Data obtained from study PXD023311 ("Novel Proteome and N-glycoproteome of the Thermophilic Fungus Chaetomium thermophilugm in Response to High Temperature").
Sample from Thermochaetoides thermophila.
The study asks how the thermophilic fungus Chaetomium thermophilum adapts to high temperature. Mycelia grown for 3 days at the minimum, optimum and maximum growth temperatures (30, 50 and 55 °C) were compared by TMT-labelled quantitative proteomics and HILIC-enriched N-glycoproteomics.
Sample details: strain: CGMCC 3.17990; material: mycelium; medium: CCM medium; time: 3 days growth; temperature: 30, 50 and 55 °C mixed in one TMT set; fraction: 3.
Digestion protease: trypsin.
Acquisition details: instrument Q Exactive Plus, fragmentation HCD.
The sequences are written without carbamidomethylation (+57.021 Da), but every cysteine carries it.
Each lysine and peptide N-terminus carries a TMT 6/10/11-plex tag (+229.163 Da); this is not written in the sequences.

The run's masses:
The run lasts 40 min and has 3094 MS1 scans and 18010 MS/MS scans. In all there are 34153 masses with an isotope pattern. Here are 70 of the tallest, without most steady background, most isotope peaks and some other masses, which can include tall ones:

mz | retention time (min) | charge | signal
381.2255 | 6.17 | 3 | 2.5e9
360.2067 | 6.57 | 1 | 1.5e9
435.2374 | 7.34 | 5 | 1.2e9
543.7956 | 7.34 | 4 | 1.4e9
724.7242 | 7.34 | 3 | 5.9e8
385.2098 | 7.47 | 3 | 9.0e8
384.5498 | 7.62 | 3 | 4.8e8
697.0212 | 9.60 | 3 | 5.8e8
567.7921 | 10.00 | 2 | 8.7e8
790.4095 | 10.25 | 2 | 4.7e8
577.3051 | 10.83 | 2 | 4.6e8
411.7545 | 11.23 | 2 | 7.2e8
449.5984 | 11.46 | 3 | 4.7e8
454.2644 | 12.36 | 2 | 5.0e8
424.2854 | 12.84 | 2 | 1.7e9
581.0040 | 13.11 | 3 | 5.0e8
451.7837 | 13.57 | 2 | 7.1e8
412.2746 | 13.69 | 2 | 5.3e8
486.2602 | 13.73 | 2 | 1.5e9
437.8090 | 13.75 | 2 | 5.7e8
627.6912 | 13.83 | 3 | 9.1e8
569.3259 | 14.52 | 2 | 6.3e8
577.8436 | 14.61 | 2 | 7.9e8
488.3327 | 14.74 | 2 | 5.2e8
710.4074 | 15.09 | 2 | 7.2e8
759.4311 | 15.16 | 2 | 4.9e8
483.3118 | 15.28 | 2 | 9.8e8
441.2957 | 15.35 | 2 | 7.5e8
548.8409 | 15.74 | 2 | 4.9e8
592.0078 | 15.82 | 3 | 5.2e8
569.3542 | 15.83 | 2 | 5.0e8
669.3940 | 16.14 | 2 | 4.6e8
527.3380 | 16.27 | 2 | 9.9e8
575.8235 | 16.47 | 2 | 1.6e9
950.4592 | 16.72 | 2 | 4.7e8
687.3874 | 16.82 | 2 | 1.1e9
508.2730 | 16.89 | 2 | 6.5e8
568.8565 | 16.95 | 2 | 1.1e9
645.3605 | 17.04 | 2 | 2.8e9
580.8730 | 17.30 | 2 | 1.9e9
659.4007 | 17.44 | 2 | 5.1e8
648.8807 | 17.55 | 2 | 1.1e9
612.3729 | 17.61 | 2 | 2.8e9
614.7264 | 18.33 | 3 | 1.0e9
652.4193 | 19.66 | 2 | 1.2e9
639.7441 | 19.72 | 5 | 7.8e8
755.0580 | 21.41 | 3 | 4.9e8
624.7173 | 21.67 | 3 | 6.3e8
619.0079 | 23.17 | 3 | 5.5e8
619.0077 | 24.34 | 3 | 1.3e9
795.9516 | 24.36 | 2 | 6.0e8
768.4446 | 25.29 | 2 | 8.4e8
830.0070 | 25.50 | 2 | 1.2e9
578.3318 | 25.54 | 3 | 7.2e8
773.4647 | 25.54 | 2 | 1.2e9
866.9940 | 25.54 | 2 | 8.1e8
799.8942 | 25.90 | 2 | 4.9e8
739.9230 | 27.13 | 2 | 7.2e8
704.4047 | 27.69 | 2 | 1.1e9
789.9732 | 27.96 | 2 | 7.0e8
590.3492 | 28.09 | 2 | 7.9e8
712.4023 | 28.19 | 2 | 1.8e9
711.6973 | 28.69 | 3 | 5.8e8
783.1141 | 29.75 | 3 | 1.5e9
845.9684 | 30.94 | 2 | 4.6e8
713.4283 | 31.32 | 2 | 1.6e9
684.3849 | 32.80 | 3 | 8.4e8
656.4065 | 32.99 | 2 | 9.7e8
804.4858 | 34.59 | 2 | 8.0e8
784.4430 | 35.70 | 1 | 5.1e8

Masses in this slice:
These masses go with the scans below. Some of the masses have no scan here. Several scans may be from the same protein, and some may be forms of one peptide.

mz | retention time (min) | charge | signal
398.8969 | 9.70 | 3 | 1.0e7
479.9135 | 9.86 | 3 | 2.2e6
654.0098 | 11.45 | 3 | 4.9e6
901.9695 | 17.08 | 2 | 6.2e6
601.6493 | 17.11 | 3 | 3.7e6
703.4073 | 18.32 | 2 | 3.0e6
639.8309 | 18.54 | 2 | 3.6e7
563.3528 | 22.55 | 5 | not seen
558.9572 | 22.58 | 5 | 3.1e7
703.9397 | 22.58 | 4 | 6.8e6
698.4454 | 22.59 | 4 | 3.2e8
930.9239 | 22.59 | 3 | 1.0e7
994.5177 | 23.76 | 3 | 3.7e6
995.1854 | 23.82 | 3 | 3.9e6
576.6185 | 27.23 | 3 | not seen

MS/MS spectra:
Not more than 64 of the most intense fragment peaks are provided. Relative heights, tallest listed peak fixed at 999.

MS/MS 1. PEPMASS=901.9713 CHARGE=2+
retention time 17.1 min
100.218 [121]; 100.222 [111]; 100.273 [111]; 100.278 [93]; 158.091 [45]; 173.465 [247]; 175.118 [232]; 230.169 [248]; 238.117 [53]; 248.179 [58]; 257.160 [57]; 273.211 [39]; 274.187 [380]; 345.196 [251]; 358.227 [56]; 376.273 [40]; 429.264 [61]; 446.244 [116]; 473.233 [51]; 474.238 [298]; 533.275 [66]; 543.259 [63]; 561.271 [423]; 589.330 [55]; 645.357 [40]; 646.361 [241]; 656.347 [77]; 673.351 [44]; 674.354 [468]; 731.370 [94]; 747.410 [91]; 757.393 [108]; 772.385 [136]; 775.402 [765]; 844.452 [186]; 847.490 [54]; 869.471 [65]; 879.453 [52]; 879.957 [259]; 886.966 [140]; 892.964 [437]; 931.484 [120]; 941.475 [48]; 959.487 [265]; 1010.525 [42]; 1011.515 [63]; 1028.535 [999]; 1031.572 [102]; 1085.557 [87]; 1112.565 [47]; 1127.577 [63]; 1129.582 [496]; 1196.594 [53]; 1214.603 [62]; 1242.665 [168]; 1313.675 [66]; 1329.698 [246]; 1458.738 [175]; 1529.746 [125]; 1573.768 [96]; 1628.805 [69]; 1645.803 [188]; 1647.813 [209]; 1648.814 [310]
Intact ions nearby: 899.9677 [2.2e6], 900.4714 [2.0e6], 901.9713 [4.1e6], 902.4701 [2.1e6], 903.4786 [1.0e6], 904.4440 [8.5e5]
Shortlist:
- DESITPSPASVSEVR: 99%
Peak assignments: 158.091 [y1-NH3] | 175.118 [y1] | 230.169 [cleaved tag] | 257.160 [y2-NH3] | 274.187 [y2] | 345.196 [b1] | 446.244 [a2] | 473.233 [y4-NH3] | 474.238 [b2] | 533.275 [a3] | 543.259 [b3-H2O] | 561.271 [b3] | 589.330 [y5] | 646.361 [a4] | 656.347 [b4-H2O] | 674.354 [b4] | 747.410 [a5] | 757.393 [b5-H2O] | 775.402 [b5] | 844.452 [y8] | 892.964 [p-H2O++] | 931.484 [y9] | 941.475 [b7-H2O] | 959.487 [b7] | 1010.525 [y10-H2O] | 1011.515 [y10-NH3] | 1028.535 [y10] | 1112.565 [y11-NH3] | 1127.577 [b9] | 1129.582 [y11] | 1196.594 [b10-H2O] | 1214.603 [b10] | 1242.665 [y12] | 1313.675 [b11] | 1329.698 [y13] | 1458.738 [y14] | 1529.746 [b13] | 1628.805 [b14]

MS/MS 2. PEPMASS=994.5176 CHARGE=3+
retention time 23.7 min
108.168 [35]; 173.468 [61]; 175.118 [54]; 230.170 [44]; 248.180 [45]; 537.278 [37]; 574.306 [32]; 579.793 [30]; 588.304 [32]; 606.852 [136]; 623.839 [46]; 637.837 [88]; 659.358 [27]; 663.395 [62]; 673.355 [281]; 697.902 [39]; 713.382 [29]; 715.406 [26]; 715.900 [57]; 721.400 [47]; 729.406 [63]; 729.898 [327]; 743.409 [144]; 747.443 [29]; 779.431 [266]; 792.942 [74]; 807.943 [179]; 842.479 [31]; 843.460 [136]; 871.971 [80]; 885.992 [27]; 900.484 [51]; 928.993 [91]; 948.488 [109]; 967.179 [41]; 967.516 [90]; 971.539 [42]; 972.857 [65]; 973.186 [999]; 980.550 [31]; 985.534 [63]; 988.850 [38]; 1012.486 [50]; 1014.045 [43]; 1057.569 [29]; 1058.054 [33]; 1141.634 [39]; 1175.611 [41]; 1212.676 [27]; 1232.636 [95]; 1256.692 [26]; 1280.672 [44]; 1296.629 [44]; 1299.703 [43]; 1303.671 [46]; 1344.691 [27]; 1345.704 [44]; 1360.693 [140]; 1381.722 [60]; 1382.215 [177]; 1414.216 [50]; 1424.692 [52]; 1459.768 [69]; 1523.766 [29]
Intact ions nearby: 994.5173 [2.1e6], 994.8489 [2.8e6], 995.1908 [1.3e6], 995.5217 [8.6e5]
Shortlist:
- ESGARPGQYVAIVGAGGGLGSM(ox)AIQYAR: 99%
Peak assignments: 175.118 [y1] | 230.170 [cleaved tag] | 537.278 [y4] | 574.306 [b4] | 579.793 [b9-NH3++] | 588.304 [b9++] | 637.837 [b10++] | 673.355 [b11++] | 713.382 [b5-NH3] | 721.400 [y6] | 729.898 [b12++] | 779.431 [b13++] | 807.943 [b14++] | 843.460 [b15++] | 871.971 [b16++] | 900.484 [b17++] | 928.993 [b18++] | 948.488 [y9-CH4SO] | 973.186 [p-CH4SO+++] | 985.534 [b19++] | 988.850 [p-NH3+++] | 1012.486 [y9] | 1014.045 [b20++] | 1057.569 [b21++] | 1175.611 [y12-CH4SO] | 1232.636 [y13-CH4SO] | 1296.629 [y13] | 1303.671 [y27-NH3++] | 1345.704 [b11] | 1360.693 [y15-CH4SO] | 1424.692 [y15] | 1459.768 [y16-CH4SO] | 1523.766 [y16]

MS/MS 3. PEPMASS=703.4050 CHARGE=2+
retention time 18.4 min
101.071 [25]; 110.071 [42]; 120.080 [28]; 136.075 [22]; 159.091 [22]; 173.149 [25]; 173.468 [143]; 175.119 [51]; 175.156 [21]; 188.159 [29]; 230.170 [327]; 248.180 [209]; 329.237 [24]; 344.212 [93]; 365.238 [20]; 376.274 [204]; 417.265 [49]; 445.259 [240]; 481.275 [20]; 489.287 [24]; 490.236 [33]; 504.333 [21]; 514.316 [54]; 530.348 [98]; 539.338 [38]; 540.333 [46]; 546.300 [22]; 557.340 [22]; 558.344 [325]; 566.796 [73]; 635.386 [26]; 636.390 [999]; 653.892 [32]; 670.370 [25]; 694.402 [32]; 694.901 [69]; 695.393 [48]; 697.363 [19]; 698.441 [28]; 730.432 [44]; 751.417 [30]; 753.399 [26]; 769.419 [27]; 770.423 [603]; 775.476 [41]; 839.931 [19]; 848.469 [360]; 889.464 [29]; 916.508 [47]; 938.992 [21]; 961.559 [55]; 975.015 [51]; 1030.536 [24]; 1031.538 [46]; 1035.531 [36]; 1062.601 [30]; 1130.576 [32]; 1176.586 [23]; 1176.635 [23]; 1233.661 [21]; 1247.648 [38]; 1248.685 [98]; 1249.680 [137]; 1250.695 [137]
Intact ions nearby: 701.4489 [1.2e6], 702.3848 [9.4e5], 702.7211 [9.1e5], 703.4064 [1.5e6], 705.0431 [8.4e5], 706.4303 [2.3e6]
Shortlist:
- NTLPDPYK: 99%
Peak assignments: 136.075 [Imm-Y] | 230.170 [cleaved tag] | 344.212 [b1] | 376.274 [y1] | 417.265 [a2] | 445.259 [b2] | 481.275 [y6++] | 530.348 [a3] | 539.338 [y2] | 540.333 [b3-H2O] | 558.344 [b3] | 636.390 [y3] | 694.402 [p-H2O++] | 751.417 [y4] | 753.399 [b5-NH3] | 770.423 [b5] | 848.469 [y5] | 961.559 [y6] | 1030.536 [b7] | 1062.601 [y7]

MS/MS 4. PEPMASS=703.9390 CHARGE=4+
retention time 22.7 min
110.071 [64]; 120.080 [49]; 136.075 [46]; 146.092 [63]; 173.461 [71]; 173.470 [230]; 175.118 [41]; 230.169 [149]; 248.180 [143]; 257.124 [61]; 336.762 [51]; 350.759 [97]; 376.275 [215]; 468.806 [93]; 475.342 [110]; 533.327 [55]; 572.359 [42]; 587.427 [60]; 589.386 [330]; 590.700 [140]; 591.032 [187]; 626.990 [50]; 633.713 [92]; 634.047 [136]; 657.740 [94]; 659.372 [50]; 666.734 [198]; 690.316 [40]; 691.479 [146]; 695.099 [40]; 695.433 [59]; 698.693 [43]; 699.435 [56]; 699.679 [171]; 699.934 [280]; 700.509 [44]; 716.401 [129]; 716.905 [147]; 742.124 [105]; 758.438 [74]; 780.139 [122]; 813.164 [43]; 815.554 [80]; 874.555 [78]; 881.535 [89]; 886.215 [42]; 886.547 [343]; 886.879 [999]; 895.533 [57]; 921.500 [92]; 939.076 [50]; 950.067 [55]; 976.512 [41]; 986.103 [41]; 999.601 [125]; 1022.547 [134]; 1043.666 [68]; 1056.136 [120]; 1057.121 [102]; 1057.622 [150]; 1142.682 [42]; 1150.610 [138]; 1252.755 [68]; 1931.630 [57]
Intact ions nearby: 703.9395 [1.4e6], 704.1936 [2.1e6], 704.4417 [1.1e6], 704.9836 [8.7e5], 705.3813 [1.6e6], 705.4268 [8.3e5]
Shortlist:
- KIPVQKPGPDEVLINVK, carrying a sodium ion in place of a proton (+21.982 Da) at an undetermined site: 90%
Peak assignments: 230.169 [cleaved tag] | 350.759 [b2++] | 376.275 [y1] | 475.342 [y2] | 533.327 [y7++] | 572.359 [y3-NH3] | 587.427 [b1] | 589.386 [y3] | 633.713 [b11+++] | 634.047 [b11+++ 13C] | 666.734 [b12+++] | 691.479 [b6++] | 699.435 [p-H2O++++] | 699.679 [p-NH3++++] | 699.934 [p-NH3++++ 13C] | 700.509 [b2] | 716.401 [y11++] | 716.905 [y11++ 13C] | 742.124 [b14+++] | 780.139 [b15+++] | 813.164 [b16+++] | 815.554 [y5] | 874.555 [b10++] | 950.067 [b11++] | 999.601 [b12++] | 1056.136 [b13++] | 1057.121 [y15++] | 1057.622 [y15++ 13C]

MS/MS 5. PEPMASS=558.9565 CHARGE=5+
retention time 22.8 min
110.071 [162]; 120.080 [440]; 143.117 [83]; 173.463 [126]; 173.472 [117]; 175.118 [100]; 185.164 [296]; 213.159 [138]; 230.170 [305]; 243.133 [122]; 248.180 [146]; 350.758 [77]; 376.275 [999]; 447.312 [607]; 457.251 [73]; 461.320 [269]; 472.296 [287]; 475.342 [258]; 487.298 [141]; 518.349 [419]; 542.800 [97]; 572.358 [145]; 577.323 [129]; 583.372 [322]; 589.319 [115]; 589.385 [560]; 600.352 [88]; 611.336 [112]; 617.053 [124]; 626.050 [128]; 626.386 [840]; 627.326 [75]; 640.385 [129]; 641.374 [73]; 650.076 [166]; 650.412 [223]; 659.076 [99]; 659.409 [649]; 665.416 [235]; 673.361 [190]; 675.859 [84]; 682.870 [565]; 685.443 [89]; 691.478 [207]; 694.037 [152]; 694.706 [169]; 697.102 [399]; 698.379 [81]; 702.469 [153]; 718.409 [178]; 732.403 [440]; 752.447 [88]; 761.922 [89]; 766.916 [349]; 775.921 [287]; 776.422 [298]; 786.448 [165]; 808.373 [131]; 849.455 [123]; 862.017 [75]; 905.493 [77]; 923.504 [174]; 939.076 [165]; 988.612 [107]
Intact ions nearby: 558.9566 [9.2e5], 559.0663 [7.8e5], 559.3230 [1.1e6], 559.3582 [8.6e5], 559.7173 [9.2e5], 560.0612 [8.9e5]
Compared with scan 4, the neutral mass is about 21.98 Da lighter. Recurring here: that scan's b2++, b6++, y1, y2 and y3. Moved by the same mass, divided by the ion's charge: scan 4's b11++ to 939.076, b11+++ to 626.386, b12++ to 988.612, b12+++ to 659.409.
Shortlist:
- KIPVQKPGPDEVLINVK: 99%
Peak assignments: 230.170 [cleaved tag] | 350.758 [b2++] | 376.275 [y1] | 461.320 [b6+++] | 475.342 [y2] | 572.358 [y3-NH3] | 583.372 [b10+++] | 589.385 [y3] | 626.386 [b11+++] | 659.409 [b12+++] | 685.443 [y4-NH3] | 691.478 [b6++] | 697.102 [b13+++] | 702.469 [y4] | 939.076 [b11++] | 988.612 [b12++]

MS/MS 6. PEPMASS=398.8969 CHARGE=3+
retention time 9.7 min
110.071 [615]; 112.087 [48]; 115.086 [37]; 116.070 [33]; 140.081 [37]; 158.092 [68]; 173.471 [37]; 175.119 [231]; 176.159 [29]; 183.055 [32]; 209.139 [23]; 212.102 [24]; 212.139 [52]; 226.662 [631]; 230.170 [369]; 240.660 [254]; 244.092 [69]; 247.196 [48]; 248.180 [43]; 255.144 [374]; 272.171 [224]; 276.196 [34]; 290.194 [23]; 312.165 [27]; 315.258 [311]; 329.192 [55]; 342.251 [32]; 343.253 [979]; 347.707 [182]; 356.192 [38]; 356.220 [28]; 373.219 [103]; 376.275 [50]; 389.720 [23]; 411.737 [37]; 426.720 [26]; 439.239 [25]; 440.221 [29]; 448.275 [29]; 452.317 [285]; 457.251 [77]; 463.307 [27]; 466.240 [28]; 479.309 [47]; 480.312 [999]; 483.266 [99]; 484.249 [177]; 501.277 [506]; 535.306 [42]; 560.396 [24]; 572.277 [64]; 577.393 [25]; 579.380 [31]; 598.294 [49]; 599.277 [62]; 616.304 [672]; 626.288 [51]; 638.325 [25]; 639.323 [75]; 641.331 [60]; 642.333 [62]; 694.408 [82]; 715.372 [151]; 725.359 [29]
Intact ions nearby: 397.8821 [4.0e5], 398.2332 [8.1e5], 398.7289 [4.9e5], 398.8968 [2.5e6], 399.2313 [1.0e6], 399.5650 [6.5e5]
Shortlist:
- LHVDQTPR: 99%
Peak assignments: 110.071 [Imm-H] | 112.087 [Imm-R-NH3] | 158.092 [y1-NH3] | 175.119 [y1] | 230.170 [cleaved tag] | 240.660 [b2++] | 244.092 [internal DQ] | 255.144 [y2-NH3] | 272.171 [y2] | 290.194 [b3++] | 315.258 [a1] | 343.253 [b1] | 347.707 [b4++] | 356.192 [y3-NH3] | 373.219 [y3] | 411.737 [b5++] | 426.720 [y7++] | 452.317 [a2] | 480.312 [b2] | 483.266 [y4-H2O] | 484.249 [y4-NH3] | 501.277 [y4] | 579.380 [b3] | 598.294 [y5-H2O] | 599.277 [y5-NH3] | 616.304 [y5] | 694.408 [b4] | 715.372 [y6]

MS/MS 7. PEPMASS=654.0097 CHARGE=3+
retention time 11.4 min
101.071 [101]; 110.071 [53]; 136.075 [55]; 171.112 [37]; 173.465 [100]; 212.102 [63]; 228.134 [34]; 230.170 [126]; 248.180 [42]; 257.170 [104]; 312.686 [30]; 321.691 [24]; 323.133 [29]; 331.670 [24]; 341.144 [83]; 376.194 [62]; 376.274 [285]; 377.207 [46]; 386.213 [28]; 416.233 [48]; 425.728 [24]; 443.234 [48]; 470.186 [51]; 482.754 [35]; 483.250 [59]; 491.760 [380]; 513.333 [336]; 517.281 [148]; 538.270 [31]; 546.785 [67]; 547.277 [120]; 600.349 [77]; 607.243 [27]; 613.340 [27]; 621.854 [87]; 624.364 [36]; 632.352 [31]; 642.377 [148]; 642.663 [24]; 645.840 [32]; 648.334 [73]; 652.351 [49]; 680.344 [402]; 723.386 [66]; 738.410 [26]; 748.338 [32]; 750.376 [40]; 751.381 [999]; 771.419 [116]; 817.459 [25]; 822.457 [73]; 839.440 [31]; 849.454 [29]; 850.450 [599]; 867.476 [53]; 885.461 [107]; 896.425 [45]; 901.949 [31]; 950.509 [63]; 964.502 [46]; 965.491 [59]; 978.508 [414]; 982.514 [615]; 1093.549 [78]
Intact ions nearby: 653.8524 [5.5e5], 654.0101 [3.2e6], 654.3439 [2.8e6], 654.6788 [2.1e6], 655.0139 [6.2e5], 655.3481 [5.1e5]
Shortlist:
- GETYAVQPNEEHK: 99%
Peak assignments: 101.071 [Imm-Q] | 110.071 [Imm-H] | 136.075 [Imm-Y] | 171.112 [internal AV] | 212.102 [internal PN] | 228.134 [internal VQ] | 230.170 [cleaved tag] | 257.170 [y2++] | 312.686 [y3-H2O++] | 321.691 [y3++] | 323.133 [internal PNE-H2O] | 341.144 [internal PNE] | 376.274 [y1] | 377.207 [y4-H2O++] | 386.213 [y4++] | 416.233 [b2] | 443.234 [y5++] | 470.186 [internal PNEE] | 482.754 [y6-H2O++] | 483.250 [y6-NH3++] | 491.760 [y6++] | 513.333 [y2] | 517.281 [b3] | 546.785 [y7-H2O++] | 547.277 [y7-NH3++] | 607.243 [internal PNEEH] | 624.364 [y3-H2O] | 642.377 [y3] | 648.334 [p-NH3+++] | 652.351 [a4] | 680.344 [b4] | 723.386 [a5] | 751.381 [b5] | 771.419 [y4] | 822.457 [a6] | 850.450 [b6] | 885.461 [y5] | 950.509 [a7] | 964.502 [y6-H2O] | 965.491 [y6-NH3] | 978.508 [b7] | 982.514 [y6] | 1093.549 [y7-NH3]

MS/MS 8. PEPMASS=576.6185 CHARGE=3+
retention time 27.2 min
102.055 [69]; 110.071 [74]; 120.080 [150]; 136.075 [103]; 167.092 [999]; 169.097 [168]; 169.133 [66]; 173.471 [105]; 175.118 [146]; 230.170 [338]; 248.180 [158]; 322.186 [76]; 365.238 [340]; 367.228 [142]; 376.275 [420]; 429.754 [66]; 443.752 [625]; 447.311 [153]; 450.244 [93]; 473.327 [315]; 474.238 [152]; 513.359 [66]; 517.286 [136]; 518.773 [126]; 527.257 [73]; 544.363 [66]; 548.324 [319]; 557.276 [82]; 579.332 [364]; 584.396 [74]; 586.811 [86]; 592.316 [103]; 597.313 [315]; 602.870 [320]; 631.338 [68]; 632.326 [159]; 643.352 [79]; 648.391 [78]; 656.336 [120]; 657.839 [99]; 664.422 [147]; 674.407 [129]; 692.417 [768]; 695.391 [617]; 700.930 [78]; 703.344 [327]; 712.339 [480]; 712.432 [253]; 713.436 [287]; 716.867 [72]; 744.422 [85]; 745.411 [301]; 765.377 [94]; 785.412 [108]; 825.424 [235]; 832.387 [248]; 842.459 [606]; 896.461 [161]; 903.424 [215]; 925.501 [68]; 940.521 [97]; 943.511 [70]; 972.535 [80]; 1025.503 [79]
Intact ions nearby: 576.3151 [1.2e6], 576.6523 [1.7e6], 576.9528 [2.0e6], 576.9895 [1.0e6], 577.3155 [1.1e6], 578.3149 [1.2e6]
Shortlist:
- Q(deam)DTQEAIDFFQR: 98%
Peak assignments: 102.055 [Imm-E] | 120.080 [Imm-F] | 175.118 [y1] | 230.170 [cleaved tag] | 450.244 [y3] | 474.238 [b2] | 557.276 [b3-H2O] | 597.313 [y4] | 703.344 [b4] | 712.339 [y5] | 825.424 [y6] | 832.387 [b5] | 896.461 [y7] | 903.424 [b6] | 1025.503 [y8]

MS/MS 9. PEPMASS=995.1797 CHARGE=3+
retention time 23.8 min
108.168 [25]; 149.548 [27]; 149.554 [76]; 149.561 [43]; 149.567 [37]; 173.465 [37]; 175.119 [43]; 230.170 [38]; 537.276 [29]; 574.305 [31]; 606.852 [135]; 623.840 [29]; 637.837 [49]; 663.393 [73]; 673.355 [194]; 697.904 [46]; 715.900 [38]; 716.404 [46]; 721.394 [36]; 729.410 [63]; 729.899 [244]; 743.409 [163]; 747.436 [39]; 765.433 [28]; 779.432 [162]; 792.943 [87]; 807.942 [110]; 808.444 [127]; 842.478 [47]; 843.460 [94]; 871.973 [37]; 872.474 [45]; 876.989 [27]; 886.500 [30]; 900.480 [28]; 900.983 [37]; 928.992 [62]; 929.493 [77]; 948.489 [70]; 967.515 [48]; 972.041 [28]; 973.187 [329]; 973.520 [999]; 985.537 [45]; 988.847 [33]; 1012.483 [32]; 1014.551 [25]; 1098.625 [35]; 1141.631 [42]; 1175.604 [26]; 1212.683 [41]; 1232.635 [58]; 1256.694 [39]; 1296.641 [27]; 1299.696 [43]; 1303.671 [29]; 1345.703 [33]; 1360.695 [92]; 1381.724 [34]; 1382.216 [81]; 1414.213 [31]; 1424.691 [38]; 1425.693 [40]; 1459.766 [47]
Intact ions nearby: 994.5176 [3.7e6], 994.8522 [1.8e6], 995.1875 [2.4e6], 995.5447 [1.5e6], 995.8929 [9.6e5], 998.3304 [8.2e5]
Shortlist:
- ESGARPGQYVAIVGAGGGLGSM(ox)AIQYAR as its M+2 isotope: 90%
Peak assignments: 175.119 [y1] | 230.170 [cleaved tag] | 537.276 [y4] | 574.305 [b4] | 637.837 [b10++] | 673.355 [b11++] | 721.394 [y6] | 729.899 [b12++] | 779.432 [b13++] | 807.942 [b14++] | 808.444 [b14++ 13C] | 843.460 [b15++] | 871.973 [b16++] | 872.474 [b16++ 13C] | 900.480 [b17++] | 900.983 [b17++ 13C] | 928.992 [b18++] | 929.493 [b18++ 13C] | 948.489 [y9-CH4SO] | 973.187 [p-CH4SO+++] | 973.520 [p-CH4SO+++ 13C] | 985.537 [b19++] | 988.847 [p-NH3+++] | 1012.483 [y9] | 1175.604 [b9] | 1232.635 [y13-CH4SO] | 1296.641 [y13] | 1303.671 [y27-NH3++] | 1345.703 [b11] | 1360.695 [y15-CH4SO] | 1424.691 [y15] | 1425.693 [y15 13C] | 1459.766 [y16-CH4SO]

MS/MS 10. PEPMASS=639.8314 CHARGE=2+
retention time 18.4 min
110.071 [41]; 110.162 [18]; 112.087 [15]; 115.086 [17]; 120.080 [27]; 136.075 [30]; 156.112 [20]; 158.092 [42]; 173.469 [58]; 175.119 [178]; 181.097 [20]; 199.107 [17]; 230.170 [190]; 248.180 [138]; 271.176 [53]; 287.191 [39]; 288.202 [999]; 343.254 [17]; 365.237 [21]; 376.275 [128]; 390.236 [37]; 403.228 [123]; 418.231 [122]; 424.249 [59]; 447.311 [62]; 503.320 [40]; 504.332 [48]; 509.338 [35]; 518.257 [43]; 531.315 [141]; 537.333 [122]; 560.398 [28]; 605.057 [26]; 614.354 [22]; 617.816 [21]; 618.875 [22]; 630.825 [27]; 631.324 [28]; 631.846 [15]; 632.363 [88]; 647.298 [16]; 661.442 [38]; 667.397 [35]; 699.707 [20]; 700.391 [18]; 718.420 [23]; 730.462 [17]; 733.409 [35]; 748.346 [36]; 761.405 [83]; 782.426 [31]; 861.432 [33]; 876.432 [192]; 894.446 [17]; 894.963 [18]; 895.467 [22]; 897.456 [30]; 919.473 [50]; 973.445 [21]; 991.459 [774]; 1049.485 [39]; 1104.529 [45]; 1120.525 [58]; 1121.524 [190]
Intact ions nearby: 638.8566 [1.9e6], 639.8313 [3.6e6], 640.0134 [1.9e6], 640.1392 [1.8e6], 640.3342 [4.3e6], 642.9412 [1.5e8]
Shortlist:
- GMITEDDLR: 99%
Peak assignments: 112.087 [Imm-R-NH3] | 158.092 [y1-NH3] | 175.119 [y1] | 230.170 [cleaved tag] | 271.176 [y2-NH3] | 287.191 [b1] | 288.202 [y2] | 390.236 [a2] | 403.228 [y3] | 418.231 [b2] | 503.320 [a3] | 518.257 [y4] | 531.315 [b3] | 614.354 [b4-H2O] | 630.825 [p-H2O++] | 631.324 [p-H2O++ 13C] | 632.363 [b4] | 647.298 [y5] | 733.409 [a5] | 748.346 [y6] | 761.405 [b5] | 861.432 [y7] | 876.432 [b6] | 973.445 [b7-H2O] | 991.459 [b7]

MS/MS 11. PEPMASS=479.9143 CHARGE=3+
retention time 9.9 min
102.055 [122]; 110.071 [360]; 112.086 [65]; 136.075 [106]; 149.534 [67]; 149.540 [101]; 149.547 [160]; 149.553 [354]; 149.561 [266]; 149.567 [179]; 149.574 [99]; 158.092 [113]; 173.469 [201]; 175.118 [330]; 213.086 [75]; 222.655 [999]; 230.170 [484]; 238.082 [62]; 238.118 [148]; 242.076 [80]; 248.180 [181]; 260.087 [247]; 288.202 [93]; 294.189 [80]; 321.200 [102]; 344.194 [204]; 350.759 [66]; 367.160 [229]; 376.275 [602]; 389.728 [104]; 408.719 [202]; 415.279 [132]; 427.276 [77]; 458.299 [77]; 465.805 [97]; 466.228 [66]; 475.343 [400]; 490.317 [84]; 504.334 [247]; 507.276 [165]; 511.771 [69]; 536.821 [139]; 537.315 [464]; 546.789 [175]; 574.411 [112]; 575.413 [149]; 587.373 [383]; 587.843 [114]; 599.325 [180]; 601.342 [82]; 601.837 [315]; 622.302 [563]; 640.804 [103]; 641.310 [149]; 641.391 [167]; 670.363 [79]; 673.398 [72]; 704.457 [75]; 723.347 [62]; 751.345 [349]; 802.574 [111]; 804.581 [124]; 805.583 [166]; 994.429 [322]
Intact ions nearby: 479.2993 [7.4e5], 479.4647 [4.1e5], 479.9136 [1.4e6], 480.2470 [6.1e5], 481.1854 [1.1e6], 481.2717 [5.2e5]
Shortlist:
- NYDEAGDIRR: 99%
Peak assignments: 102.055 [Imm-E] | 112.086 [Imm-R-NH3] | 136.075 [Imm-Y] | 158.092 [y1-NH3] | 175.118 [y1] | 222.655 [y3++] | 230.170 [cleaved tag] | 344.194 [y6++] | 408.719 [y7++] | 427.276 [y3-NH3] | 466.228 [y8++] | 507.276 [b2] | 599.325 [y5-NH3] | 622.302 [b3] | 670.363 [y6-NH3] | 723.347 [a4] | 751.345 [b4] | 994.429 [b7]

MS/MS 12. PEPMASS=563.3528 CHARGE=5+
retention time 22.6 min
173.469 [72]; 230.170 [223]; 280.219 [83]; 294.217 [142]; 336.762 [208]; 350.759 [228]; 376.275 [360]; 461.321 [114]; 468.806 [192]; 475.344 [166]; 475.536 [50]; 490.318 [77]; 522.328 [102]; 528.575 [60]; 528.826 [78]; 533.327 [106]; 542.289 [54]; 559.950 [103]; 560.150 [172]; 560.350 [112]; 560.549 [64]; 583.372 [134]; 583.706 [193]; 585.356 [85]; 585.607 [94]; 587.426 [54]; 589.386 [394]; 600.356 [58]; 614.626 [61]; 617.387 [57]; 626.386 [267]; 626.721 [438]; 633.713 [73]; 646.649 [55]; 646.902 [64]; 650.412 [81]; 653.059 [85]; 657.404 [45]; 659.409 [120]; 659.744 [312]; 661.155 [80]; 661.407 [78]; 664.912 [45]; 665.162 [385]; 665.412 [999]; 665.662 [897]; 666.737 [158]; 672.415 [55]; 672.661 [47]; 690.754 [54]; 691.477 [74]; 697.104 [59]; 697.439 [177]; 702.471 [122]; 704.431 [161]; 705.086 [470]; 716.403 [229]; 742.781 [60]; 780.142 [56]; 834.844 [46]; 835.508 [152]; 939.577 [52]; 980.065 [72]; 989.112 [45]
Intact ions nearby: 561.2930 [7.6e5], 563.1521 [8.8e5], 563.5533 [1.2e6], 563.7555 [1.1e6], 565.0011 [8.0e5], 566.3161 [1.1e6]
Shortlist: no confident match

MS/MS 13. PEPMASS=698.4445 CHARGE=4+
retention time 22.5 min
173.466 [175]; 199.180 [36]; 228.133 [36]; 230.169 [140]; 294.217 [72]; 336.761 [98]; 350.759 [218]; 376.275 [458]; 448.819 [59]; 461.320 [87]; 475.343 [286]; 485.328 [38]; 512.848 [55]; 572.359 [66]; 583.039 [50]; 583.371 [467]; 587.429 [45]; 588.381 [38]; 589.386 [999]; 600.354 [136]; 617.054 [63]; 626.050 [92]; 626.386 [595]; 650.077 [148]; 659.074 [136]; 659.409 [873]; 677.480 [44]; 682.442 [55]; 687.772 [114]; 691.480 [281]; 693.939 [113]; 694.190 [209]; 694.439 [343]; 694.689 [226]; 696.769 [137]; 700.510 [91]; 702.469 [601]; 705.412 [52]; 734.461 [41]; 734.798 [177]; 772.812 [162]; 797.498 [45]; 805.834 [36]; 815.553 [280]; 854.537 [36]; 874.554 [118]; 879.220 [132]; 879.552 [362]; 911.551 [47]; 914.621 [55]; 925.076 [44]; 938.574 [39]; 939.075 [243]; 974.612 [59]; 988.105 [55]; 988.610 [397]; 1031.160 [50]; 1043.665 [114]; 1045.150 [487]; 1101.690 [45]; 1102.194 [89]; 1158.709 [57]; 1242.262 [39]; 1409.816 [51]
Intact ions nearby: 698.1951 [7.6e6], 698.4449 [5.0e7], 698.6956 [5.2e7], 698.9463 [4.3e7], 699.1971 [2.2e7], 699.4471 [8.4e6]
The same neutral mass as scan 5, at another charge and at about the same time. The peaks in common include that scan's b11++, b11+++, b12++, b12+++, y1, y2, y3 and y4.
Shortlist:
- KIPVQKPGPDEVLINVK: 99%
Peak assignments: 228.133 [internal VQ] | 230.169 [cleaved tag] | 294.217 [b1++] | 350.759 [b2++] | 376.275 [y1] | 448.819 [b4++] | 461.320 [b6+++] | 475.343 [y2] | 512.848 [b5++] | 572.359 [y3-NH3] | 583.371 [b10+++] | 587.429 [b1] | 589.386 [y3] | 626.386 [b11+++] | 659.409 [b12+++] | 682.442 [internal PVQK] | 691.480 [b6++] | 693.939 [p-H2O++++] | 694.190 [p-NH3++++] | 694.439 [p-NH3++++ 13C] | 694.689 [p-NH3++++ 13C2] | 700.510 [b2] | 702.469 [y4] | 705.412 [y11++] | 734.798 [b14+++] | 772.812 [b15+++] | 805.834 [b16+++] | 815.553 [y5] | 874.554 [b10++] | 914.621 [y6] | 939.075 [b11++] | 988.610 [b12++] | 1043.665 [y7] | 1045.150 [b13++] | 1101.690 [b14++] | 1102.194 [b14++ 13C] | 1409.816 [y11]

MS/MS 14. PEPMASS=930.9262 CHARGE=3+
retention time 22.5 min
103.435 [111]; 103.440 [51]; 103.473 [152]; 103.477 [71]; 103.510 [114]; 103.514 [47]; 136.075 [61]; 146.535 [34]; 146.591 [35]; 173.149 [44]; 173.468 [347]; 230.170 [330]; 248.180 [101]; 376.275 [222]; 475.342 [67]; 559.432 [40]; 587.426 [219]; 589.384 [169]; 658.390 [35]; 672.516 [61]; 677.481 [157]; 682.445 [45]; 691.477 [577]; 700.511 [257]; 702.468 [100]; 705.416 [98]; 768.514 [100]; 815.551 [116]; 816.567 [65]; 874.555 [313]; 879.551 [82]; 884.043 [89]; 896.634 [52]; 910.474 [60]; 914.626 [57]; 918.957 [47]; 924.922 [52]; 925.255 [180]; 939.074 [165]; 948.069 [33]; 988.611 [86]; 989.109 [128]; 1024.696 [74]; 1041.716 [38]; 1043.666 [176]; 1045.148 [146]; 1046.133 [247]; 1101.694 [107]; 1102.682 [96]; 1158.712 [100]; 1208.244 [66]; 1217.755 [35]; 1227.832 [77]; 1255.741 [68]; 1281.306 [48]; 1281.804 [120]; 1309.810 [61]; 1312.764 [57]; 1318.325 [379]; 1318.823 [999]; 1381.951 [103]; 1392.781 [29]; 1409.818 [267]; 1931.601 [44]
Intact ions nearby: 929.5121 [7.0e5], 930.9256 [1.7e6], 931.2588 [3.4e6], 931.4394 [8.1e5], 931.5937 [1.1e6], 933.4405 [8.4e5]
The same neutral mass as scan 13, in a different charge state and at about the same time. The peaks in common include that scan's y2, y3, y4, y5, y6, y7, y11 and y11++.
Shortlist:
- KIPVQKPGPDEVLINVK: 99%
Peak assignments: 230.170 [cleaved tag] | 376.275 [y1] | 475.342 [y2] | 559.432 [a1] | 587.426 [b1] | 589.384 [y3] | 672.516 [a2] | 682.445 [internal PVQK] | 691.477 [b6++] | 700.511 [b2] | 702.468 [y4] | 705.416 [y11++] | 768.514 [b8++] | 815.551 [y5] | 874.555 [b10++] | 884.043 [y12++] | 896.634 [b4] | 914.626 [y6] | 924.922 [p-H2O+++] | 925.255 [p-NH3+++] | 939.074 [b11++] | 948.069 [y13++] | 988.611 [b12++] | 989.109 [b12++ 13C] | 1024.696 [b5] | 1043.666 [y7] | 1045.148 [b13++] | 1046.133 [y15++] | 1101.694 [b14++] | 1102.682 [y16++] | 1208.244 [b16++] | 1255.741 [y9] | 1312.764 [y10] | 1381.951 [b6] | 1392.781 [y11-NH3] | 1409.818 [y11]

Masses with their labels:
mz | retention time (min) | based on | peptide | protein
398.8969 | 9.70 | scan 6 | LHVDQTPR | Uncharacterized protein (G0SHZ5)
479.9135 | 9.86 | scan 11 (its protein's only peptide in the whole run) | NYDEAGDIRR | COP9 signalosome complex subunit 2 (G0RZ03) (rests on one peptide)
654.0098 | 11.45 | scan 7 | GETYAVQPNEEHK | Uncharacterized protein (G0SHZ5)
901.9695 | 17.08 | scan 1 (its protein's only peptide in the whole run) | DESITPSPASVSEVR | PSD1 (rests on one peptide)
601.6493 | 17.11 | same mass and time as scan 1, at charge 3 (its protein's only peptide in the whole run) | DESITPSPASVSEVR | PSD1 (rests on one peptide)
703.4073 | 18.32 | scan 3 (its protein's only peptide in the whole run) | NTLPDPYK | Putative cap-binding protein (G0SE05) (rests on one peptide)
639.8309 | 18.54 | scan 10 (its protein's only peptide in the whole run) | GMITEDDLR | Calmodulin (G0SAR7) (rests on one peptide)
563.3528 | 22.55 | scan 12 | unlabelled | -
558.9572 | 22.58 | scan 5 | KIPVQKPGPDEVLINVK | alcohol dehydrogenase (G0RXX4)
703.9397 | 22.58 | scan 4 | KIPVQKPGPDEVLINVK with a sodium ion in place of a proton (+21.982 Da) (unlocalised) | alcohol dehydrogenase (G0RXX4)
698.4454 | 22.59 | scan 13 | KIPVQKPGPDEVLINVK | alcohol dehydrogenase (G0RXX4)
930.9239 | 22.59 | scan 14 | KIPVQKPGPDEVLINVK | alcohol dehydrogenase (G0RXX4)
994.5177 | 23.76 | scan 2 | ESGARPGQYVAIVGAGGGLGSM(ox)AIQYAR | alcohol dehydrogenase (G0RXX4)
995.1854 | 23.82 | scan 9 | ESGARPGQYVAIVGAGGGLGSM(ox)AIQYAR as its M+2 isotope | alcohol dehydrogenase (G0RXX4)
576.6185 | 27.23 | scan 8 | Q(deam)DTQEAIDFFQR | alcohol dehydrogenase (G0RXX4)

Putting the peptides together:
- Scans 2, 4, 5, 8, 9, 13 and 14: 3 peptides of alcohol dehydrogenase (CTHT_0004620, G0RXX4, Chaetomium thermophilum). These scans cover residues 26-42, 168-195 and 305-316 of its 353 residues.
- Scans 6 and 7: 2 peptides of Uncharacterized protein (CTHT_0073930, G0SHZ5, Chaetomium thermophilum). These scans cover residues 140-147 and 250-262 of its 329 residues.